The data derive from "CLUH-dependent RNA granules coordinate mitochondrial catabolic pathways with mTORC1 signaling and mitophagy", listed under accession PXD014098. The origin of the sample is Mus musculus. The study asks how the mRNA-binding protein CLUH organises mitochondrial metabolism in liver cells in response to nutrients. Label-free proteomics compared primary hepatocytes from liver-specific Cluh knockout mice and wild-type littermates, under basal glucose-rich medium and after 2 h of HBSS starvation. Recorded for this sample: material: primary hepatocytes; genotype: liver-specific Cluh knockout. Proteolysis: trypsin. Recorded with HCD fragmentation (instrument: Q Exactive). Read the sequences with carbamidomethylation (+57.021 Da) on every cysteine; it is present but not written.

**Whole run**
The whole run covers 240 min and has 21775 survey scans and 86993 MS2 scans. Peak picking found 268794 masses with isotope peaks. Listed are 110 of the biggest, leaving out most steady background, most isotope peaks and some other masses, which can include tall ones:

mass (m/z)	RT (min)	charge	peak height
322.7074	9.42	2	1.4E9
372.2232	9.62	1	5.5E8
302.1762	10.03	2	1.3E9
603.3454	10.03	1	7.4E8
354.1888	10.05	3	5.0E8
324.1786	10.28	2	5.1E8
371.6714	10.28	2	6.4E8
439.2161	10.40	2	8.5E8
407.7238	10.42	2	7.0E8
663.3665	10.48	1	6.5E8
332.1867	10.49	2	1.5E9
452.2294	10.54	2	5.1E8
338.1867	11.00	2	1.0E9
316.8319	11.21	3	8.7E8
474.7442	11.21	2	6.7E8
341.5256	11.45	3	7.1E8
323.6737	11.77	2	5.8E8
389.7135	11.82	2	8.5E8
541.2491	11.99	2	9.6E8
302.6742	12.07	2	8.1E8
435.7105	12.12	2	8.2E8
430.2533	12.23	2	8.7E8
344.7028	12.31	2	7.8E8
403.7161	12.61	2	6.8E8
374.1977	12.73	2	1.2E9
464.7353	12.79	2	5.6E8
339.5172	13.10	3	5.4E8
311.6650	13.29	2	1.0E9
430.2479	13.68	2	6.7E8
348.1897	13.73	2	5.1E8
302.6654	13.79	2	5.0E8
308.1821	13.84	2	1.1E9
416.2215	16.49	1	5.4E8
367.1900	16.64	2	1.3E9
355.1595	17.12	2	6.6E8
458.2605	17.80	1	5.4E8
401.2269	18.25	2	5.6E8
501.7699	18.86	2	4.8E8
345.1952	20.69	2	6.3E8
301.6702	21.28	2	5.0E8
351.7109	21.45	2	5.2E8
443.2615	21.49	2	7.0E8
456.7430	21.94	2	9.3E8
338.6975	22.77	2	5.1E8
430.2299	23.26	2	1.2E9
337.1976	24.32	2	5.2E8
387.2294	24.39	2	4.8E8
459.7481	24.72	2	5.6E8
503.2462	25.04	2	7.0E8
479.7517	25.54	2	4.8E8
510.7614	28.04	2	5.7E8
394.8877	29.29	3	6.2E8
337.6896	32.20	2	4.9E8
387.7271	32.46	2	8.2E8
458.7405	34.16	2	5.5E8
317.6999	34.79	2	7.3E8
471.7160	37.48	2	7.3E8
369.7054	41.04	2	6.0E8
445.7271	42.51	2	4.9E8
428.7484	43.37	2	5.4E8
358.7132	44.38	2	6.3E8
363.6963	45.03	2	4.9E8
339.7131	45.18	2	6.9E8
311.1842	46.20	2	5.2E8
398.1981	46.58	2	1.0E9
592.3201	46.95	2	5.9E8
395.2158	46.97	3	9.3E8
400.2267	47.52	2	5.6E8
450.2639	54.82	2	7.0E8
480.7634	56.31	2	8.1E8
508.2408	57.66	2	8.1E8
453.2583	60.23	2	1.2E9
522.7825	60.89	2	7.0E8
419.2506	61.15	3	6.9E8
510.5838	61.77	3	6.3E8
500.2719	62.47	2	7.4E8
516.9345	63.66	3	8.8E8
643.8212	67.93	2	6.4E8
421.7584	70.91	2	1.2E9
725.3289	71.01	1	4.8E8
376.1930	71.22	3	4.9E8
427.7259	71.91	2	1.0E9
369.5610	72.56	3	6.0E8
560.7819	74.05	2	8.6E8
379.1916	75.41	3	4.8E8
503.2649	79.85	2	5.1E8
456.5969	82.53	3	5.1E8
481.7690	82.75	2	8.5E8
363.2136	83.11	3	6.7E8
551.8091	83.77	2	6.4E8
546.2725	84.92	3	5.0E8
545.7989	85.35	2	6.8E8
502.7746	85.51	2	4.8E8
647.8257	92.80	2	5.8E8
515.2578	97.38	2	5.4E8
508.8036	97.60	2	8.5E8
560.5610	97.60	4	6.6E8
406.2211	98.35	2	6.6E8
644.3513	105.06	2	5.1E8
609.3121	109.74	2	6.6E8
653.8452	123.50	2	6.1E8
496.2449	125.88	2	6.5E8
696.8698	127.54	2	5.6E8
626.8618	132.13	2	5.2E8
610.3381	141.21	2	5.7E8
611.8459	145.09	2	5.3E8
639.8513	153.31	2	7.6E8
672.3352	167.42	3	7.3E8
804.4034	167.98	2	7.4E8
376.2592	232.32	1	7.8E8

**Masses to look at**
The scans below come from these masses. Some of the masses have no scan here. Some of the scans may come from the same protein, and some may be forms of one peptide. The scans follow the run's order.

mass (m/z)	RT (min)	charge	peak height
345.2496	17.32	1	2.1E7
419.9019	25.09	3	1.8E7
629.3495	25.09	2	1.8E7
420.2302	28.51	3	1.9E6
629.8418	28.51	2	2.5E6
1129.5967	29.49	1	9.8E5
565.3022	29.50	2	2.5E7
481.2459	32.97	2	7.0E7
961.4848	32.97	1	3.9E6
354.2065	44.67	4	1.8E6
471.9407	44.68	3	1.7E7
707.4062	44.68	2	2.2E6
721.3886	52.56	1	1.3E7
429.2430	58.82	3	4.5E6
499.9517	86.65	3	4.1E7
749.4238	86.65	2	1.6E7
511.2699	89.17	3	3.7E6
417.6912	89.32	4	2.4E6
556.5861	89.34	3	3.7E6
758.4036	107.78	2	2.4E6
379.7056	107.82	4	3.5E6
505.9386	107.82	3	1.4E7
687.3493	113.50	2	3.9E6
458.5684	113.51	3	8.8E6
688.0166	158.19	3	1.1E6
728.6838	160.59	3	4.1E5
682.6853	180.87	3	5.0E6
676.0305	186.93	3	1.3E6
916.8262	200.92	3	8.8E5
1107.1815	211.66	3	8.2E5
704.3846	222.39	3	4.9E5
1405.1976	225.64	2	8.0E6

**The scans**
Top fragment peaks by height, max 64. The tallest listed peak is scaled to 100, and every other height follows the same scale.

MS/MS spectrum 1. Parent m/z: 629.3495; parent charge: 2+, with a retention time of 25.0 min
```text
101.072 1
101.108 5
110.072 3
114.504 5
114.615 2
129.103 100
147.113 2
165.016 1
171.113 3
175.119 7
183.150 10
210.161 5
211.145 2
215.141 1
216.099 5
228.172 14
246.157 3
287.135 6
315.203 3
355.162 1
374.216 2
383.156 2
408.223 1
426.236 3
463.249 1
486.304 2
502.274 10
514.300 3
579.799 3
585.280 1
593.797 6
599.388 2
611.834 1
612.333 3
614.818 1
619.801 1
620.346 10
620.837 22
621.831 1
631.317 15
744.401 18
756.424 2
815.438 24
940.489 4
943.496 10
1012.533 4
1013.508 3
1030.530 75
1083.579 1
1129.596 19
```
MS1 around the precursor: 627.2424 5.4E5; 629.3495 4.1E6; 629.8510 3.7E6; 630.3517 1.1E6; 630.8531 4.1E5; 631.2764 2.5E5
Putative peptide: KVSQALEQQAR (confidence 0.99)
Source protein: Bone marrow stromal antigen 2 (Bst2, Q8R2Q8)
Labelled peaks:
101.072 imm Q
101.108 a1
175.119 y1
210.161 b2-H2O
211.145 b2-NH3
216.099 internal SQ
228.172 b2
246.157 y2
287.135 internal SQA
315.203 b3
374.216 y3
408.223 y7 2+
426.236 b4-NH3
463.249 y8-H2O 2+
486.304 a5
502.274 y4
514.300 b5
620.346 p-H2O 2+
620.837 p-NH3 2+
631.317 y5
744.401 y6
756.424 b7
815.438 y7
943.496 y8
1013.508 y9-NH3
1030.530 y9
1083.579 b10
1129.596 y10

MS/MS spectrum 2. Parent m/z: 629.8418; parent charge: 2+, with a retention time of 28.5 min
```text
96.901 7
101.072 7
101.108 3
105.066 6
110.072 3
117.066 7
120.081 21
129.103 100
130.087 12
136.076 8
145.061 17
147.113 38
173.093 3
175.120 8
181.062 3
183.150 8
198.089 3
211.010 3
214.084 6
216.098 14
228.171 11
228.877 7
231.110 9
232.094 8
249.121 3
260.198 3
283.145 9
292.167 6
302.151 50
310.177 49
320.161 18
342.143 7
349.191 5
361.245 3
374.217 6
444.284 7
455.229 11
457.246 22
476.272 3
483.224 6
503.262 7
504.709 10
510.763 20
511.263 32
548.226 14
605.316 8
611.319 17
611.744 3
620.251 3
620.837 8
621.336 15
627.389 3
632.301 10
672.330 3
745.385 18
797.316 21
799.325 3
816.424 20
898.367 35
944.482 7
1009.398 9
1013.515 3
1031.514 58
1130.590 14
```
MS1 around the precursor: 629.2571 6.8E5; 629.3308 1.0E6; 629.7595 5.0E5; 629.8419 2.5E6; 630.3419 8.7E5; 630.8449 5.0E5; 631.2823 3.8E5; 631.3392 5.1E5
Against scan 1, the neutral mass is about 0.98 Da heavier. Shared peaks include scan 1's b2, y1 and y3. Shifted by that mass: scan 1's y4 to 503.262, y5 to 632.301, y6 to 745.385, y7 to 816.424, y8 to 944.482.
Putative peptide: KVSQALEQ(deam)QAR (confidence 0.95)
Source protein: Bone marrow stromal antigen 2 (Bst2, Q8R2Q8)
Labelled peaks:
101.072 imm Q
101.108 a1
175.120 y1
228.171 b2
374.217 y3
503.262 y4
620.837 p-H2O 2+
621.336 p-NH3 2+
627.389 b6
632.301 y5
745.385 y6
816.424 y7
944.482 y8
1031.514 y9
1130.590 y10

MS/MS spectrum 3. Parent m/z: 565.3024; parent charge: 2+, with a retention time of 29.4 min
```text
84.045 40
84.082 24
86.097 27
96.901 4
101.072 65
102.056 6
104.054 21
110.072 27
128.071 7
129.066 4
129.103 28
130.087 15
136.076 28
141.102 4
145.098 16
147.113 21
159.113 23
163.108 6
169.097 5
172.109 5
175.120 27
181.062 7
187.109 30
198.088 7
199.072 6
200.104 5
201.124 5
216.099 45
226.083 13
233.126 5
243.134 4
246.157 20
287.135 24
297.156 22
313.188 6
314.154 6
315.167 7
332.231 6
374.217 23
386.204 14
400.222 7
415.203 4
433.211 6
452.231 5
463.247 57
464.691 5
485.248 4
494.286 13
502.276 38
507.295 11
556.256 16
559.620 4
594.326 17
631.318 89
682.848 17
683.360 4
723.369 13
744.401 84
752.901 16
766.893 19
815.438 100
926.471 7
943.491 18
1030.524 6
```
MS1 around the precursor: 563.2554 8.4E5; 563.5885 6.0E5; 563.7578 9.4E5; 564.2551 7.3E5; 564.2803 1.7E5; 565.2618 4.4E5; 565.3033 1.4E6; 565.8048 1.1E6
Relative to scan 1, this peptide measures about 128.09 Da lighter. Recurring here: scan 1's y2, y3, y4, y5, y6, y7, y8 and y9. Moved by the same mass: scan 1's b3 to 187.109 (b2 here), b5 to 386.204 (b4 here).
Putative peptide: VSQALEQQAR (confidence 0.99)
Source protein: Bone marrow stromal antigen 2 (Bst2, Q8R2Q8)
Labelled peaks:
84.045 imm E-H2O
86.097 imm L/I
101.072 imm Q
102.056 imm E
159.113 a2
169.097 b2-H2O
172.109 internal QA-CO
175.120 y1
187.109 b2
198.088 internal SQ-H2O
200.104 internal QA
216.099 internal SQ
243.134 internal LE
246.157 y2
287.135 internal SQA
297.156 b3-H2O
313.188 internal QAL
315.167 b3
374.217 y3
386.204 b4
400.222 internal SQAL
463.247 y8-H2O 2+
485.248 y4-NH3
502.276 y4
631.318 y5
744.401 y6
815.438 y7
926.471 y8-NH3
943.491 y8
1030.524 y9

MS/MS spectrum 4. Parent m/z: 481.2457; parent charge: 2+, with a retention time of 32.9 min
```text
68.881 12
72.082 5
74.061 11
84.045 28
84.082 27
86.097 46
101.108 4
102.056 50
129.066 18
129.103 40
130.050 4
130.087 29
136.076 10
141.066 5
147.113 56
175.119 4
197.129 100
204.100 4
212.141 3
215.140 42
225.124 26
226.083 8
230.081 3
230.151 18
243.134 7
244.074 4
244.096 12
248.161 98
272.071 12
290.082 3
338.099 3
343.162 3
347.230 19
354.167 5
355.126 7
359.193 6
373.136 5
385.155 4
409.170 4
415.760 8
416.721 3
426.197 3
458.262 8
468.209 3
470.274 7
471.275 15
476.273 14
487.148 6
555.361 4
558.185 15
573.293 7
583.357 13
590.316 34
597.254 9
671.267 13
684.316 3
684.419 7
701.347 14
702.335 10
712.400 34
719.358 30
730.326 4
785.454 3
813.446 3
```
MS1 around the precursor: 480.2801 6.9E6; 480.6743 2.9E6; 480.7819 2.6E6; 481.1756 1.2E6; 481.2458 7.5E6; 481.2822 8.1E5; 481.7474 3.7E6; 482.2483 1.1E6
Putative peptide: ELENEVTK (confidence 0.99)
Source protein: Bone marrow stromal antigen 2 (Bst2, Q8R2Q8)
Labelled peaks:
72.082 imm V
74.061 imm T
84.045 imm E-H2O
84.082 imm K-NH3
86.097 imm L/I
101.108 imm K
102.056 a1
129.103 y1-H2O
130.087 y1-NH3
147.113 y1
215.140 a2
225.124 b2-H2O
226.083 internal EN-H2O
230.151 y2-H2O
243.134 b2
244.096 internal EN
248.161 y2
343.162 internal NEV
347.230 y3
354.167 b3-H2O
355.126 internal ENE-H2O
373.136 internal ENE
416.721 y7 2+
458.262 y4-H2O
468.209 b4-H2O
476.273 y4
573.293 y5-NH3
590.316 y5
597.254 b5-H2O
701.347 y6-H2O
702.335 y6-NH3
719.358 y6
Apparently also in the isolation window: ERALLETK [z=2] - b4 470.274, b5 583.357, b6 712.400, b7 813.446

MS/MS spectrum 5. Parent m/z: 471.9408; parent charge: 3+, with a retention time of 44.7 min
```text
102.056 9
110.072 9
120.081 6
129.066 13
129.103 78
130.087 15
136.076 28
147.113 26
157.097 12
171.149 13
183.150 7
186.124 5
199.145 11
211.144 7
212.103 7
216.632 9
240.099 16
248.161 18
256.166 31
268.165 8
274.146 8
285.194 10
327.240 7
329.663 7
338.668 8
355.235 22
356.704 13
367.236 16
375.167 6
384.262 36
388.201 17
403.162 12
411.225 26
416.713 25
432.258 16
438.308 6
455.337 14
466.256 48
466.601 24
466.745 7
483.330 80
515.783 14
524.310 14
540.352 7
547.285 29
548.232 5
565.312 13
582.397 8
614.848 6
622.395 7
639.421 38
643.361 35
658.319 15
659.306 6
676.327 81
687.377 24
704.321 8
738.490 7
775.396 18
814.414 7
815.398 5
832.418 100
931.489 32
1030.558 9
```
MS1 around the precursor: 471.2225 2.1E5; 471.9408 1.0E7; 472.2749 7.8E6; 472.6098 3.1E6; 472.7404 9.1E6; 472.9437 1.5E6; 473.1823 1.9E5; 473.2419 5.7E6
Putative peptide: KGVVVVGVEDREK (confidence 0.99)
Source protein: Translational activator of cytochrome c oxidase 1 (Taco1, Q8K0Z7)
Labelled peaks:
102.056 imm E
129.103 y1-H2O
130.087 y1-NH3
147.113 y1
157.097 internal GV
171.149 internal VV-CO
186.124 b2
199.145 internal VV
216.632 y3 2+
256.166 internal GVV
268.165 b3-NH3
274.146 y4 2+
285.194 b3
329.663 y5-H2O 2+
338.668 y5 2+
355.235 internal GVVV
367.236 b4-NH3
384.262 b4
388.201 y6 2+
416.713 y7 2+
432.258 y3
455.337 a5
483.330 b5
515.783 y9 2+
547.285 y4
565.312 y10 2+
582.397 b6
614.848 y11 2+
622.395 b7-NH3
639.421 b7
643.361 y12 2+
658.319 y5-H2O
659.306 y5-NH3
676.327 y5
738.490 b8
775.396 y6
814.414 y7-H2O
815.398 y7-NH3
832.418 y7
931.489 y8
1030.558 y9

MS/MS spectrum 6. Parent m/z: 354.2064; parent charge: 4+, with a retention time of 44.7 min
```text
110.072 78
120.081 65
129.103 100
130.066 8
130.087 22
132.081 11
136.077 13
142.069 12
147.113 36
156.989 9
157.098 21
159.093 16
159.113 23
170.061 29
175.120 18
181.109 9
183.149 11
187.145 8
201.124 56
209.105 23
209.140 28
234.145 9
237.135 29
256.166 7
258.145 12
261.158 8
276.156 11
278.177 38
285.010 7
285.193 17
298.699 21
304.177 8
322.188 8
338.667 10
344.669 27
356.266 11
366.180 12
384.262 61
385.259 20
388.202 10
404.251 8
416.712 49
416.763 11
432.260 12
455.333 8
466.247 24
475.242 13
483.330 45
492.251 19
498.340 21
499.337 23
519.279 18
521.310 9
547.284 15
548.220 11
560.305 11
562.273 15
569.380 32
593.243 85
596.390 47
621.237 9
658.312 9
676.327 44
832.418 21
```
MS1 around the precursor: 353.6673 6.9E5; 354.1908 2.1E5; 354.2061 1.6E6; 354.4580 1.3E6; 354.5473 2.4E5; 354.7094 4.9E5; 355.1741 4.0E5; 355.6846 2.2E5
The same neutral mass as scan 5, in a different charge state and at about the same time. Shared peaks include that scan's y1, y3, y4, y5, y5 2+, y6 2+, y7 and y7 2+.
Putative peptide: KGVVVVGVEDREK (confidence 0.99)
Source protein: Translational activator of cytochrome c oxidase 1 (Taco1, Q8K0Z7)
Labelled peaks:
129.103 y1-H2O
130.087 y1-NH3
147.113 y1
256.166 internal GVV
258.145 y2-H2O
276.156 y2
285.193 b3
338.667 y5 2+
356.266 a4
384.262 b4
388.202 y6 2+
416.712 y7 2+
432.260 y3
455.333 a5
466.247 y8 2+
483.330 b5
547.284 y4
658.312 y5-H2O
676.327 y5
832.418 y7

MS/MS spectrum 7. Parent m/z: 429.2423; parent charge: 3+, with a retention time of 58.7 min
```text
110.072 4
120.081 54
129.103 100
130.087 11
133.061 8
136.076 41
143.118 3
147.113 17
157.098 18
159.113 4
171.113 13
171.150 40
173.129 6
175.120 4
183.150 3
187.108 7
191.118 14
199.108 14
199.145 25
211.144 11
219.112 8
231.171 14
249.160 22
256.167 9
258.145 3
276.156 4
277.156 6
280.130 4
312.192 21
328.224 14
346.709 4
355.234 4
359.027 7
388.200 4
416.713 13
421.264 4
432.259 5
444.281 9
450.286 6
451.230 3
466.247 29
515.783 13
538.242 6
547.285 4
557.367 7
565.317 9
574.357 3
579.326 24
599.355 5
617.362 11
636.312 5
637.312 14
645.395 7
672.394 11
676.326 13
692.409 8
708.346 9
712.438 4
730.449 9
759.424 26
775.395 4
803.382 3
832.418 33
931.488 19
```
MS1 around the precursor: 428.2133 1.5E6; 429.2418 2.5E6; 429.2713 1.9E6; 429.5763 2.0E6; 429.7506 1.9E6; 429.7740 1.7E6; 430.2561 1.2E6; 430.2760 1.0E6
Compared with scan 6, this peptide measures about 128.09 Da lighter. The peaks in common include scan 6's y2, y3, y4, y5, y6 2+, y7, y7 2+ and y8 2+. Shifted by that mass: that scan's b3 to 157.098 (b2 here), b4 to 256.167 (b3 here), b5 to 355.234 (b4 here).
Putative peptide: GVVVVGVEDREK (confidence 0.99)
Source protein: Translational activator of cytochrome c oxidase 1 (Taco1, Q8K0Z7)
Labelled peaks:
129.103 a2
130.087 y1-NH3
147.113 y1
157.098 b2
256.167 b3
258.145 y2-H2O
276.156 y2
355.234 b4
388.200 y6 2+
416.713 y7 2+
432.259 y3
466.247 y8 2+
515.783 y9 2+
547.285 y4
565.317 y10 2+
676.326 y5
775.395 y6
832.418 y7
931.488 y8

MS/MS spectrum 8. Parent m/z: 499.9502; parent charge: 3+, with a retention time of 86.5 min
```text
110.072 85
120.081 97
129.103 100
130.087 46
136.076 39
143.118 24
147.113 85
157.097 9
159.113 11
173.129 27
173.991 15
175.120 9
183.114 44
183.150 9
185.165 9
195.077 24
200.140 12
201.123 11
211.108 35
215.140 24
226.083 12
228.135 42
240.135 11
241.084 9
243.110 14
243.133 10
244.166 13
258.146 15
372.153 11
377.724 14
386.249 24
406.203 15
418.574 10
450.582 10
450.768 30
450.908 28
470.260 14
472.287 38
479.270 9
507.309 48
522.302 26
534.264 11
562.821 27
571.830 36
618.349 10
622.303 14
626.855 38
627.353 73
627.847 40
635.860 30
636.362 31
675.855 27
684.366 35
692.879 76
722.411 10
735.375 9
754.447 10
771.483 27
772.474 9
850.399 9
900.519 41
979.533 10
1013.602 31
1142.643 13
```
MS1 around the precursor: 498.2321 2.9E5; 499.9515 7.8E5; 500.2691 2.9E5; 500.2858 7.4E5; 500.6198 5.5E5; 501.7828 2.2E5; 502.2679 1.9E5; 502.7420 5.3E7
Putative peptide: LNQELENLRIQK (confidence 0.99)
Source protein: Bone marrow stromal antigen 2 (Bst2, Q8R2Q8)
Labelled peaks:
129.103 y1-H2O
130.087 y1-NH3
147.113 y1
200.140 a2
211.108 b2-NH3
215.140 internal EL-CO
228.135 b2
243.110 internal NQ
243.133 internal EL
258.146 y2-NH3
372.153 internal NQE
386.249 y6 2+
450.768 y7 2+
470.260 internal LENL
507.309 y8 2+
562.821 y9-H2O 2+
571.830 y9 2+
626.855 y10-H2O 2+
627.353 y10-NH3 2+
635.860 y10 2+
636.362 y10 2+ 13C
684.366 y11-NH3 2+
692.879 y11 2+
754.447 y6-NH3
771.483 y6
900.519 y7
1013.602 y8
1142.643 y9

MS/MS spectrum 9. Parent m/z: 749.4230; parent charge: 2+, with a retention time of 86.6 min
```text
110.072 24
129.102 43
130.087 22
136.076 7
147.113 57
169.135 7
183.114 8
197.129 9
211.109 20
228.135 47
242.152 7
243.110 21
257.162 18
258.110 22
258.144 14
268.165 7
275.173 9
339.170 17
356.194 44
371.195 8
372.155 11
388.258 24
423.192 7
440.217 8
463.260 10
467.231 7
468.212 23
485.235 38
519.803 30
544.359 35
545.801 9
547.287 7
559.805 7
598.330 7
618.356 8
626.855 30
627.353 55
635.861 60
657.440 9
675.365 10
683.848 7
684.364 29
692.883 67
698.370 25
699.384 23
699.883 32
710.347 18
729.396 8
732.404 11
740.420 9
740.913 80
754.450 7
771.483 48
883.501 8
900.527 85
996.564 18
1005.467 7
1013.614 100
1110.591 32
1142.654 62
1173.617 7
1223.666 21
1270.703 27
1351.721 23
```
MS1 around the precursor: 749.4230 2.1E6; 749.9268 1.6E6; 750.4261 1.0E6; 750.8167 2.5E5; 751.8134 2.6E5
Same neutral mass as scan 8, at another charge and at about the same time. Shared peaks include that scan's b2, y1, y6, y7, y8, y9, y10 2+ and y11 2+.
Putative peptide: LNQELENLRIQK (confidence 0.99)
Source protein: Bone marrow stromal antigen 2 (Bst2, Q8R2Q8)
Labelled peaks:
129.102 y1-H2O
130.087 y1-NH3
147.113 y1
211.109 b2-NH3
228.135 b2
242.152 internal IQ
243.110 internal NQ
257.162 y2-H2O
258.110 internal QE
258.144 y2-NH3
275.173 y2
339.170 b3-NH3
356.194 b3
371.195 internal QEL
372.155 internal NQE
388.258 y3
467.231 b4-H2O
468.212 b4-NH3
485.235 b4
544.359 y4
547.287 b9-NH3 2+
598.330 b5
626.855 y10-H2O 2+
627.353 y10-NH3 2+
635.861 y10 2+
657.440 y5
684.364 y11-NH3 2+
692.883 y11 2+
710.347 b6-NH3
740.420 p-H2O 2+
740.913 p-NH3 2+
754.450 y6-NH3
771.483 y6
883.501 y7-NH3
900.527 y7
1013.614 y8
1110.591 b9
1142.654 y9
1223.666 b10
1270.703 y10
1351.721 b11

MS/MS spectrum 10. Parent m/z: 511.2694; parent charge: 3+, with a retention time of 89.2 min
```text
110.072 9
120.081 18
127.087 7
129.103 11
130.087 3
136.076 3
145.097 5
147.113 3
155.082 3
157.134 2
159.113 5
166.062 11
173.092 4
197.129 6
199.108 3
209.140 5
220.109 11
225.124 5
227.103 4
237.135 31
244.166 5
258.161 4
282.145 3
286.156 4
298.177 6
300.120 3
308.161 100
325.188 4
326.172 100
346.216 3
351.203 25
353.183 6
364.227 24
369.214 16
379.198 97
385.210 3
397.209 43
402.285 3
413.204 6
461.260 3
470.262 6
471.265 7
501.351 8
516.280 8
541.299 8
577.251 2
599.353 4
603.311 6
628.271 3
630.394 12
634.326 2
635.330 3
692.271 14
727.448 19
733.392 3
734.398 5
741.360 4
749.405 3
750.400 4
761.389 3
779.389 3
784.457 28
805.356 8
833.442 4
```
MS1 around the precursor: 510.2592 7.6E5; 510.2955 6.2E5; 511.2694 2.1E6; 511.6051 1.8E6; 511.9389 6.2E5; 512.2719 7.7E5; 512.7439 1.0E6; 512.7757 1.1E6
Putative peptide: KM(ox)WDDLPEVVRK (confidence 0.90)
Source protein: D-beta-hydroxybutyrate dehydrogenase, mitochondrial (Bdh1, Q80XN0)
Labelled peaks:
129.103 y1-H2O
130.087 y1-NH3
147.113 y1
364.227 y6 2+
402.285 y3
501.351 y4
577.251 b4
628.271 b5-CH4SO
630.394 y5
692.271 b5
727.448 y6
741.360 b6-CH4SO
805.356 b6

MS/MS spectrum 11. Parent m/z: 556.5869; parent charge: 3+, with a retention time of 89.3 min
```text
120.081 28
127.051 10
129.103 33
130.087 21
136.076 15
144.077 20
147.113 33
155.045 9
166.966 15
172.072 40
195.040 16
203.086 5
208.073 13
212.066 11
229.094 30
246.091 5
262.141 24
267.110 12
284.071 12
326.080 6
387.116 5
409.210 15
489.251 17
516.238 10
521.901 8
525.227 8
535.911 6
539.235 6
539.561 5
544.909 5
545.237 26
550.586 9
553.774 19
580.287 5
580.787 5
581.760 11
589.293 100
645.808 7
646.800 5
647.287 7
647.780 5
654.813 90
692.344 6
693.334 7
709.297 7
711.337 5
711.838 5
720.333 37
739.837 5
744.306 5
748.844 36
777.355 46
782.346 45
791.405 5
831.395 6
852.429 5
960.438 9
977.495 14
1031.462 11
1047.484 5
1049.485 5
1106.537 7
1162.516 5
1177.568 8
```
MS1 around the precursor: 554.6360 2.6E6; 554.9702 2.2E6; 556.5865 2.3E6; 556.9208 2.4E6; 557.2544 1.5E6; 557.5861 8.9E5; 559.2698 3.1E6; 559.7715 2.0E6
Putative peptide: NGGMMAEGARHFFDK (confidence 0.99)
Source protein: Translational activator of cytochrome c oxidase 1 (Taco1, Q8K0Z7)
Labelled peaks:
120.081 imm F
129.103 y1-H2O
130.087 y1-NH3
144.077 a2
147.113 y1
155.045 b2-NH3
172.072 b2
203.086 internal MA
212.066 b3-NH3
229.094 b3
246.091 internal GGM
262.141 y2
409.210 y3
489.251 y8 2+
550.586 p-H2O 3+
553.774 y9 2+
580.287 y10-H2O 2+
580.787 y10-H2O 2+ 13C
589.293 y10 2+
645.808 y11-H2O 2+
654.813 y11 2+
693.334 y5
720.333 y12 2+
739.837 y13-H2O 2+
748.844 y13 2+
777.355 y14 2+
977.495 y8
1106.537 y9
1177.568 y10

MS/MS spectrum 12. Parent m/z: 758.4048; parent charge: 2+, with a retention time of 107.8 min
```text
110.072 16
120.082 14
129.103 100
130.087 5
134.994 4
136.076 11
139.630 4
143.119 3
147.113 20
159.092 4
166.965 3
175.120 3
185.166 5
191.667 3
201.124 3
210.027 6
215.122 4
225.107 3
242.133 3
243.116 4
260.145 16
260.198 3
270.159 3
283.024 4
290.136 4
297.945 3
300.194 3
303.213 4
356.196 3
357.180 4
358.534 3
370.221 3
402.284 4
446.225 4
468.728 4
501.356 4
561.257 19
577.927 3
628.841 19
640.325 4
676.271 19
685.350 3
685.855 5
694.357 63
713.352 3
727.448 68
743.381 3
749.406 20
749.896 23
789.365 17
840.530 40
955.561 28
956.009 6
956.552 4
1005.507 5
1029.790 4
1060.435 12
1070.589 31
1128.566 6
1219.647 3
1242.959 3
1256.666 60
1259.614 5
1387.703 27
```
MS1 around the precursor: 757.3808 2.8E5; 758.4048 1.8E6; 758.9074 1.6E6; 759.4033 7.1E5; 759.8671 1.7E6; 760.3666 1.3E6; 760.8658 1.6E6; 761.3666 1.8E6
Compared with scan 10, the neutral mass is about 15.99 Da lighter. The peaks in common include scan 10's y1, y3, y4 and y6. Moved by the same mass: that scan's b4 to 561.257, b5 to 676.271, b6 to 789.365.
Putative peptide: KMWDDLPEVVRK (confidence 0.99)
Source protein: D-beta-hydroxybutyrate dehydrogenase, mitochondrial (Bdh1, Q80XN0)
Labelled peaks:
129.103 y1-H2O
130.087 y1-NH3
147.113 y1
159.092 imm W
242.133 b2-H2O
243.116 b2-NH3
260.145 b2
303.213 y2
402.284 y3
446.225 b3
501.356 y4
561.257 b4
628.841 y10 2+
676.271 b5
685.350 b11 2+
685.855 y11-NH3 2+
694.357 y11 2+
727.448 y6
749.406 p-H2O 2+
749.896 p-NH3 2+
789.365 b6
840.530 y7
955.561 y8
1070.589 y9
1256.666 y10
1387.703 y11

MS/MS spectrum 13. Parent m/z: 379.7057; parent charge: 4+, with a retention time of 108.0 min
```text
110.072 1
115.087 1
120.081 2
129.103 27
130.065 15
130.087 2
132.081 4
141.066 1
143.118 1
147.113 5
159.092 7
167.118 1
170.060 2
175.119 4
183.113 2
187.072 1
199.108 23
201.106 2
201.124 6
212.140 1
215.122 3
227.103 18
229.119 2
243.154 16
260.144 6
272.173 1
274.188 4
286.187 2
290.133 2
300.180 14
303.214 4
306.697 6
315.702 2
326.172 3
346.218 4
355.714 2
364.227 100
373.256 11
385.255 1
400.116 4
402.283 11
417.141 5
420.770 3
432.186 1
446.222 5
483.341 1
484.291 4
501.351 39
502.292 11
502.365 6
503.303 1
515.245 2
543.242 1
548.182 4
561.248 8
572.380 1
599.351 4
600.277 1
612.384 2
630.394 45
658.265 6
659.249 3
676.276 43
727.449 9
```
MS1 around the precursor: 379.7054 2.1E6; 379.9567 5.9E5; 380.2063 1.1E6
The same neutral mass as scan 12, at another charge and at about the same time. The peaks in common include scan 12's b3, b4, b5, y1, y2, y3, y4 and y6.
Putative peptide: KMWDDLPEVVRK (confidence 0.99)
Source protein: D-beta-hydroxybutyrate dehydrogenase, mitochondrial (Bdh1, Q80XN0)
Labelled peaks:
129.103 y1-H2O
130.087 y1-NH3
147.113 y1
159.092 imm W
199.108 internal PE-CO
201.124 internal DL-CO
227.103 internal PE
229.119 internal DL
243.154 y6 3+
260.144 b2
286.187 y2-NH3
303.214 y2
306.697 y5-H2O 2+
315.702 y5 2+
326.172 internal DLP
355.714 y6-NH3 2+
364.227 y6 2+
385.255 y3-NH3
402.283 y3
417.141 internal WDD
420.770 y7 2+
446.222 b3
483.341 y4-H2O
484.291 internal EVVR
501.351 y4
543.242 b4-H2O
548.182 internal MWDD
561.248 b4
612.384 y5-H2O
630.394 y5
658.265 b5-H2O
659.249 b5-NH3
676.276 b5
727.449 y6

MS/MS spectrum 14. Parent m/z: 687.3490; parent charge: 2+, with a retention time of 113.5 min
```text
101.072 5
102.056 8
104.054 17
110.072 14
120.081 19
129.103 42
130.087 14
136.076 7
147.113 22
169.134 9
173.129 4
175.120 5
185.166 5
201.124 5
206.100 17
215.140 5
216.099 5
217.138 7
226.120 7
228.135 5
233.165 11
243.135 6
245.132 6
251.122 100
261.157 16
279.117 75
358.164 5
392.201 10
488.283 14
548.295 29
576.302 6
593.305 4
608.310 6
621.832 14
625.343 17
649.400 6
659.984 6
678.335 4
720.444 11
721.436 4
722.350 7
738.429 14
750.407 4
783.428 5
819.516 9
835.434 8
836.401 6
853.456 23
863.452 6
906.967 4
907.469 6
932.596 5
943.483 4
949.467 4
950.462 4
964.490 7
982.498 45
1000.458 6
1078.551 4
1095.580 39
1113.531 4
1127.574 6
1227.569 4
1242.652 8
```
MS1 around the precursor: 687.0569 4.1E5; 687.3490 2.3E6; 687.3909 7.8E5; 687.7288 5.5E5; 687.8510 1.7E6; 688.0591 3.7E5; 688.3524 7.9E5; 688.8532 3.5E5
Putative peptide: MFIEDLHNLNK (confidence 0.99)
Source protein: Large ribosomal subunit protein mL51 (Mrpl51, Q9CPY1)
Labelled peaks:
102.056 imm E
104.054 imm M
110.072 imm H
120.081 imm F
129.103 y1-H2O
130.087 y1-NH3
147.113 y1
215.140 internal IE-CO
228.135 internal NL
243.135 internal IE
251.122 a2
261.157 y2
279.117 b2
358.164 internal IED
392.201 b3
488.283 y4
548.295 y9 2+
608.310 y5-NH3
621.832 y10 2+
625.343 y5
738.429 y6
853.456 y7
964.490 y8-H2O
982.498 y8
1000.458 b8
1078.551 y9-NH3
1095.580 y9
1242.652 y10
Apparently also in the isolation window: KVQGGALEESQLVAGVAFKK [z=3] - y6 649.400, y7 720.444, y8 819.516, y9 932.596, b11 1127.574

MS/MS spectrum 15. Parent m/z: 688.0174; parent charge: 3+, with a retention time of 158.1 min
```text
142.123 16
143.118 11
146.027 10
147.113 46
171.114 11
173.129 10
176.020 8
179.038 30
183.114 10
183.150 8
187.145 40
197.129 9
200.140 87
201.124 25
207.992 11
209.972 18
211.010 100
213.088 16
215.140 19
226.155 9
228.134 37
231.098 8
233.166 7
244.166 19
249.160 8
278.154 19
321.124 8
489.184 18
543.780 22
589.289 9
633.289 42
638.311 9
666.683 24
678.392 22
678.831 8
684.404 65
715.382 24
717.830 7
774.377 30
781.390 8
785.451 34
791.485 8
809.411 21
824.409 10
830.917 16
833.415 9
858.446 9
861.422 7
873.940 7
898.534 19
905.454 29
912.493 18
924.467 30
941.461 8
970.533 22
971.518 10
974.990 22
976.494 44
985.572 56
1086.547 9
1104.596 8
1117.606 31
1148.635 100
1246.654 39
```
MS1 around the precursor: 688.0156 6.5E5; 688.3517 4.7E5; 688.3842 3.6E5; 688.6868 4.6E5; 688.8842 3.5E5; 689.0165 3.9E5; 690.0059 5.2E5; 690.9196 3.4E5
Putative peptide: (ac)-M(ox)FRIEGLAPKLDPEEMK (confidence 0.90)
Source protein: Mitochondrial import receptor subunit TOM5 homolog (Tomm5, B1AXP6)
Labelled peaks:
147.113 y1
278.154 y2
543.780 y9 2+
633.289 y5
666.683 p-CH4SO 3+
715.382 b12 2+
905.454 b7
912.493 b8-CH4SO
976.494 b8
1086.547 y9

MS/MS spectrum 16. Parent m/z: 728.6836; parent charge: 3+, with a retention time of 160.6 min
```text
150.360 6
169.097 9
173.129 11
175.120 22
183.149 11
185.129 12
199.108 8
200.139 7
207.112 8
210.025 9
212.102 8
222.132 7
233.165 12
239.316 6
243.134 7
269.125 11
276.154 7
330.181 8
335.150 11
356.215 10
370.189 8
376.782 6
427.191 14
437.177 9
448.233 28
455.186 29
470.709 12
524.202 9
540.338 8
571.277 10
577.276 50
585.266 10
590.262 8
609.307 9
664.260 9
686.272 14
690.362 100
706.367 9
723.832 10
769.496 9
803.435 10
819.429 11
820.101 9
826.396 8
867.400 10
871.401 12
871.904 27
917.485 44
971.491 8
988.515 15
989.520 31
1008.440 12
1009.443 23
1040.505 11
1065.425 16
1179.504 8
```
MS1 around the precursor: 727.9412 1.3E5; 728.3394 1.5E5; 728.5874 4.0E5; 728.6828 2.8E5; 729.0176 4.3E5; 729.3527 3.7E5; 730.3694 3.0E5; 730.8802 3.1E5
Putative peptide: EGGPNPENNSSLANILELCR (confidence 0.90)
Source protein: Translational activator of cytochrome c oxidase 1 (Taco1, Q8K0Z7)
Labelled peaks:
175.120 y1
185.129 internal LA
212.102 internal PN
243.134 internal LE
269.125 internal GPN
335.150 y2
356.215 internal ILE
427.191 a5
437.177 b5-H2O
448.233 y3
455.186 b5
577.276 y4
664.260 b7-NH3
690.362 y5
803.435 y6
917.485 y7
971.491 y8-NH3
988.515 y8
1065.425 b11-H2O
1179.504 b12-NH3

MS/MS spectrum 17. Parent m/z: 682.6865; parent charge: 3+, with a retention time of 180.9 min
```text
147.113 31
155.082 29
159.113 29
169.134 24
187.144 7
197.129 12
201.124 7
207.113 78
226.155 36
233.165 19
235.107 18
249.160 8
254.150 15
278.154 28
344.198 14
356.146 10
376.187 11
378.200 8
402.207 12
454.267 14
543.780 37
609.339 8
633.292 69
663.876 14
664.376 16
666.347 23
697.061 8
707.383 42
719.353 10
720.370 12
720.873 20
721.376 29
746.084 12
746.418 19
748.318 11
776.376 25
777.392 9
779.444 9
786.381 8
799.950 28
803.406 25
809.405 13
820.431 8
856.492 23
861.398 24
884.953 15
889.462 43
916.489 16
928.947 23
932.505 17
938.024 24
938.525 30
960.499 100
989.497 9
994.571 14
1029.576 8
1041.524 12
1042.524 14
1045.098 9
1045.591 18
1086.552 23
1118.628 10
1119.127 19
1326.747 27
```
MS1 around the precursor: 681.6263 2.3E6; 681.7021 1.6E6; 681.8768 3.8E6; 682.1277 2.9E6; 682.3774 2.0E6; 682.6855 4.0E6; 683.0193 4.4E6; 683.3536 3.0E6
Against scan 15, this peptide measures about 15.99 Da lighter. The peaks in common include scan 15's y1, y2, y5, y9 and y9 2+. Moved by the same mass, divided by the ion's charge: scan 15's b7 to 889.462, b8 to 960.499, b12 2+ to 707.383.
Putative peptide: (ac)-MFRIEGLAPKLDPEEMK (confidence 0.99)
Source protein: Mitochondrial import receptor subunit TOM5 homolog (Tomm5, B1AXP6)
Labelled peaks:
147.113 y1
278.154 y2
356.146 internal PEE
454.267 internal PKLD
543.780 y9 2+
633.292 y5
707.383 b12 2+
719.353 b5
748.318 y6
776.376 b6
820.431 b14 2+
861.398 y7
884.953 b15 2+
889.462 b7
932.505 a8
960.499 b8
989.497 y8
1086.552 y9
Apparently also in the isolation window: AYGPVFTLYLGSKPTVILHGYEAVK [z=4] - b2 235.107, y6 666.347, y7 803.406, y8 916.489, y9 1029.576, y12 1326.747

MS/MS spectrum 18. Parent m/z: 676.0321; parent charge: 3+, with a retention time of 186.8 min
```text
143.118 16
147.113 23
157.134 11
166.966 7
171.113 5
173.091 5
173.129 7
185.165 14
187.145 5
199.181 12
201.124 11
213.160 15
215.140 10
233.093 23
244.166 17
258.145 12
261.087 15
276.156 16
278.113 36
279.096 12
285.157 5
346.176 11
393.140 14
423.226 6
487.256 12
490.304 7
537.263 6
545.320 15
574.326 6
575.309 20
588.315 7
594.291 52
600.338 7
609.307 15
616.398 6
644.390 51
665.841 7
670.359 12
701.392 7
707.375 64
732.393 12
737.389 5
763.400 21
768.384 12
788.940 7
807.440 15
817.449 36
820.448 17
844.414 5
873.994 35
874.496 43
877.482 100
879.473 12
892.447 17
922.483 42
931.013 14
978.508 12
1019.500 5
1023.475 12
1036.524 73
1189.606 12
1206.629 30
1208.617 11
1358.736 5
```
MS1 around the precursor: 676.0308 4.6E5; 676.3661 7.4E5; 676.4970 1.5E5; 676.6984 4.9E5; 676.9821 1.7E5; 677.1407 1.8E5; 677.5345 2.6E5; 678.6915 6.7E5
Putative peptide: RALFGVYDNIGILGNFEK (confidence 0.99)
Source protein: Large ribosomal subunit protein mL51 (Mrpl51, Q9CPY1)
Labelled peaks:
143.118 internal IG-CO
147.113 y1
171.113 internal IG
258.145 y2-H2O
276.156 y2
279.096 internal YD
285.157 internal NIG
393.140 internal YDN
423.226 y3
537.263 y4
545.320 b5
575.309 b10 2+
594.291 y5
616.398 a6
644.390 b6
670.359 p-NH3 3+
707.375 y6
820.448 y7
877.482 y8
922.483 b8
1019.500 b9-NH3
1036.524 b9
1189.606 b11-NH3
1206.629 b11

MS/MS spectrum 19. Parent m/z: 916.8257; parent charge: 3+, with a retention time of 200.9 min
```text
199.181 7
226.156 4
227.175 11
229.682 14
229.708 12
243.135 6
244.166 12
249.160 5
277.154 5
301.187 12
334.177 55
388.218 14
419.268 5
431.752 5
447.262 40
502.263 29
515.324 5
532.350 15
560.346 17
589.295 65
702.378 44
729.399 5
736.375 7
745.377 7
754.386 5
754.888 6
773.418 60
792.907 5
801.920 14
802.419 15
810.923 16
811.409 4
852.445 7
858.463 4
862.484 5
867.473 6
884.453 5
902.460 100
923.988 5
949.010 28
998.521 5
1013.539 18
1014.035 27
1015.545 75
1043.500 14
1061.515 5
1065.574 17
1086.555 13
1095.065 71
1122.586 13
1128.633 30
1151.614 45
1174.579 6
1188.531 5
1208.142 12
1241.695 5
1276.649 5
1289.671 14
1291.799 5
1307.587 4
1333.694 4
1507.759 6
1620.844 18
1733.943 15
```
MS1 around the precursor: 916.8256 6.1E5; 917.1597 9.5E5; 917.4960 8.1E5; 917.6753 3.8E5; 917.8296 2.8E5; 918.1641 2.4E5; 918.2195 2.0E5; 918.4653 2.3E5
Putative peptide: GIYLLYEGRGPGGSSLLIEALSNSGPK (confidence 0.99)
Source protein: Translational activator of cytochrome c oxidase 1 (Taco1, Q8K0Z7)
Labelled peaks:
199.181 internal LL-CO
226.156 y2-H2O
227.175 internal LL
243.135 internal IE
244.166 y2
249.160 internal IY-CO
277.154 internal IY
301.187 y3
334.177 b3
388.218 y4
419.268 a4
447.262 b4
502.263 y5
532.350 a5
560.346 b5
589.295 y6
702.378 y7
745.377 b15-H2O 2+
754.386 b15 2+
754.888 b15 2+ 13C
773.418 y8
801.920 b16-H2O 2+
802.419 b16-NH3 2+
810.923 b16 2+
852.445 b7
858.463 b17-H2O 2+
867.473 b17 2+
884.453 y9-H2O
902.460 y9
949.010 y20 2+
998.521 y10-NH3
1013.539 y21 2+
1014.035 y21 2+ 13C
1015.545 y10
1065.574 b9
1086.555 y22-NH3 2+
1095.065 y22 2+
1122.586 b10
1128.633 y11
1151.614 y23 2+
1208.142 y24 2+
1289.671 y25 2+
1333.694 b13
1507.759 b15
1620.844 b16
1733.943 b17

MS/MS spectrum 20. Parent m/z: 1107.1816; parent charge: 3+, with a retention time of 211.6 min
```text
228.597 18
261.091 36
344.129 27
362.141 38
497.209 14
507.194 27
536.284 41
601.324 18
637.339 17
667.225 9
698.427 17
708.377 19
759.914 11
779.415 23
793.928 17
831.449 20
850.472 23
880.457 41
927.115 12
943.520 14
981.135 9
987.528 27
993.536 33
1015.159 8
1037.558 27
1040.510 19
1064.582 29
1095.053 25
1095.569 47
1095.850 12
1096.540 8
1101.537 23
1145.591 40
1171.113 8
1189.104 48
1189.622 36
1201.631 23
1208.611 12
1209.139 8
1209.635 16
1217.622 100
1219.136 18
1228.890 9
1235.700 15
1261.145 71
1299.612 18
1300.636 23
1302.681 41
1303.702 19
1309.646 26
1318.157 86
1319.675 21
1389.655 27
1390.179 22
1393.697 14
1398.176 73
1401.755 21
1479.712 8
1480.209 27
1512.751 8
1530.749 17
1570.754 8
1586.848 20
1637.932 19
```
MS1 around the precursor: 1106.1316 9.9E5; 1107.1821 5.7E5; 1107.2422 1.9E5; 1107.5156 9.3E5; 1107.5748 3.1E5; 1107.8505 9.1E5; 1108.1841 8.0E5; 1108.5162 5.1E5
Putative peptide: METYCNSGSTDTSSVINAVTHALTAATPYTR (confidence 0.99)
Source protein: D-beta-hydroxybutyrate dehydrogenase, mitochondrial (Bdh1, Q80XN0)
Labelled peaks:
261.091 b2
344.129 b3-H2O
362.141 b3
507.194 b4-H2O
536.284 y4
601.324 y11 2+
637.339 y5
667.225 b5-H2O
708.377 y6
779.415 y7
793.928 y15 2+
850.472 y16 2+
880.457 y8
943.520 y18 2+
993.536 y9
1037.558 y20 2+
1064.582 y10
1095.053 y21 2+
1145.591 y22 2+
1189.104 y23 2+
1201.631 y11
1208.611 y24-H2O 2+
1217.622 y24 2+
1261.145 y25 2+
1302.681 y12
1309.646 y26-NH3 2+
1318.157 y26 2+
1389.655 y27-NH3 2+
1398.176 y27 2+
1401.755 y13
1479.712 y28 2+
1480.209 y28 2+ 13C
1586.848 y15

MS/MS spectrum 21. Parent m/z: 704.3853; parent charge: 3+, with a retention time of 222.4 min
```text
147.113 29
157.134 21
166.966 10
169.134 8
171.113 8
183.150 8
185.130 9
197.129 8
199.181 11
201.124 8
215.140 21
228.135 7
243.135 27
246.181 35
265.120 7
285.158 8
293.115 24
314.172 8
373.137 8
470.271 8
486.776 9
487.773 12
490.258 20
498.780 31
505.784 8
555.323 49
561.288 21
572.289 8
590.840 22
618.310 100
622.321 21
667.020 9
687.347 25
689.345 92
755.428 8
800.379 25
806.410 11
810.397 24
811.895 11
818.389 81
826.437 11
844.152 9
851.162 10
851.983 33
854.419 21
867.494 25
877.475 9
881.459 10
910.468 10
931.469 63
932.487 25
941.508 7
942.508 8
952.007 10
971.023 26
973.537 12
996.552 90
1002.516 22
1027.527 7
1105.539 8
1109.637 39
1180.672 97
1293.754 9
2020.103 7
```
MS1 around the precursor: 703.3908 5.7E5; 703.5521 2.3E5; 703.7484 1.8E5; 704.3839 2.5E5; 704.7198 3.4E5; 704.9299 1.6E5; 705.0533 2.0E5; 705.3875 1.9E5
Putative peptide: AVNLERALELAIEAGAEDVK (confidence 0.99)
Source protein: Translational activator of cytochrome c oxidase 1 (Taco1, Q8K0Z7)
Labelled peaks:
147.113 y1
157.134 internal AL-CO
171.113 b2
185.130 internal AL
215.140 internal LE-CO
228.135 internal NL
243.135 internal LE
246.181 y2
285.158 b3
314.172 internal ALE
373.137 internal GAED
470.271 internal LERA
490.258 y4
498.780 b9 2+
555.323 b10 2+
561.288 y5
590.840 b11 2+
618.310 y6
689.345 y7
800.379 y8-H2O
818.389 y8
867.494 b8
931.469 y9
971.023 y18 2+
996.552 b9
1002.516 y10
1109.637 b10
1180.672 b11
1293.754 b12

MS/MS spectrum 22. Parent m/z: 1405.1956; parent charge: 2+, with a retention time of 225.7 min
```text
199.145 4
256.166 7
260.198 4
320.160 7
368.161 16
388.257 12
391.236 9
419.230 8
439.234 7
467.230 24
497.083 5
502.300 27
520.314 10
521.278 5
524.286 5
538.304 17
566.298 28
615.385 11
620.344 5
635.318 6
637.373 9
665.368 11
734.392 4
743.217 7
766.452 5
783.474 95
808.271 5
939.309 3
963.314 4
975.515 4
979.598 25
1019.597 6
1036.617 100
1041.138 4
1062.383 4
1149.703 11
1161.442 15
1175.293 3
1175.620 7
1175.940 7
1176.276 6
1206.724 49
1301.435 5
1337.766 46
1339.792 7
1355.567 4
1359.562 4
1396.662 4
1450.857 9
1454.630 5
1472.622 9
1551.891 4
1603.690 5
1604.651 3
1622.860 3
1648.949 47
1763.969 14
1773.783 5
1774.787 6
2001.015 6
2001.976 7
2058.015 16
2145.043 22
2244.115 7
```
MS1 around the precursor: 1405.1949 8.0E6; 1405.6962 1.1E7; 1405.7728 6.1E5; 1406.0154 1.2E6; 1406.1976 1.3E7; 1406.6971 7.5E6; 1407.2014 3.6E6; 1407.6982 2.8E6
Putative peptide: unknown

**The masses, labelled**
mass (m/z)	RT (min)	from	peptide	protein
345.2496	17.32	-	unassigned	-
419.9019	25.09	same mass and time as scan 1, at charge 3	KVSQALEQQAR	Bst2
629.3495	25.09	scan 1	KVSQALEQQAR	Bst2
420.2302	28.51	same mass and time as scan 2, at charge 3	KVSQALEQ(deam)QAR	Bst2
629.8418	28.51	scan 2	KVSQALEQ(deam)QAR	Bst2
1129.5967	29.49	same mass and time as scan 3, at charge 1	VSQALEQQAR	Bst2
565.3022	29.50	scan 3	VSQALEQQAR	Bst2
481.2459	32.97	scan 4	ELENEVTK	Bst2
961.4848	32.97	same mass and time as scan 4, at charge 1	ELENEVTK	Bst2
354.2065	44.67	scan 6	KGVVVVGVEDREK	Taco1
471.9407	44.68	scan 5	KGVVVVGVEDREK	Taco1
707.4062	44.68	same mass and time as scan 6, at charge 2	KGVVVVGVEDREK	Taco1
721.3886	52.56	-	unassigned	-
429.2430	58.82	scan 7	GVVVVGVEDREK	Taco1
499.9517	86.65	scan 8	LNQELENLRIQK	Bst2
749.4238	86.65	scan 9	LNQELENLRIQK	Bst2
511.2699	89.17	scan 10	KM(ox)WDDLPEVVRK	Bdh1
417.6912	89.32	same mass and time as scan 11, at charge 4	NGGMMAEGARHFFDK	Taco1
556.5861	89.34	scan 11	NGGMMAEGARHFFDK	Taco1
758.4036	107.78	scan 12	KMWDDLPEVVRK	Bdh1
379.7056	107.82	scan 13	KMWDDLPEVVRK	Bdh1
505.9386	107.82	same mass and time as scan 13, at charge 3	KMWDDLPEVVRK	Bdh1
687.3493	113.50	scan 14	MFIEDLHNLNK	Mrpl51
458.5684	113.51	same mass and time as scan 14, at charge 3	MFIEDLHNLNK	Mrpl51
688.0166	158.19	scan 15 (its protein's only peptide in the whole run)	(ac)-M(ox)FRIEGLAPKLDPEEMK	Tomm5 (rests on one peptide)
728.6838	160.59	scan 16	EGGPNPENNSSLANILELCR	Taco1
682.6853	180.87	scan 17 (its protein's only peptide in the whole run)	(ac)-MFRIEGLAPKLDPEEMK	Tomm5 (rests on one peptide)
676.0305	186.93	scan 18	RALFGVYDNIGILGNFEK	Mrpl51
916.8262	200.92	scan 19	GIYLLYEGRGPGGSSLLIEALSNSGPK	Taco1
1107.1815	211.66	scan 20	METYCNSGSTDTSSVINAVTHALTAATPYTR	Bdh1
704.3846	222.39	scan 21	AVNLERALELAIEAGAEDVK	Taco1
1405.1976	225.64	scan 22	unassigned	-

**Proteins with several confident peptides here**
- Scans 1, 2, 3, 4, 8 and 9: 4 peptides of Bone marrow stromal antigen 2 (Bst2, Q8R2Q8). These scans cover residues 110-120 and 123-142 of its 172 residues.
- Scans 5, 6, 7, 11, 16, 19 and 21: 6 peptides of Translational activator of cytochrome c oxidase 1 (Taco1, Q8K0Z7). These scans cover residues 91-110, 130-156, 168-195 and 197-216 of its 294 residues.
- Scans 10, 12, 13 and 20: 2 peptides of D-beta-hydroxybutyrate dehydrogenase, mitochondrial (Bdh1, Q80XN0). These scans cover residues 259-270 and 284-314 of its 343 residues.
- Scans 14 and 18: 2 peptides of Large ribosomal subunit protein mL51 (Mrpl51, Q9CPY1). These scans cover residues 51-68 and 102-112 of its 128 residues.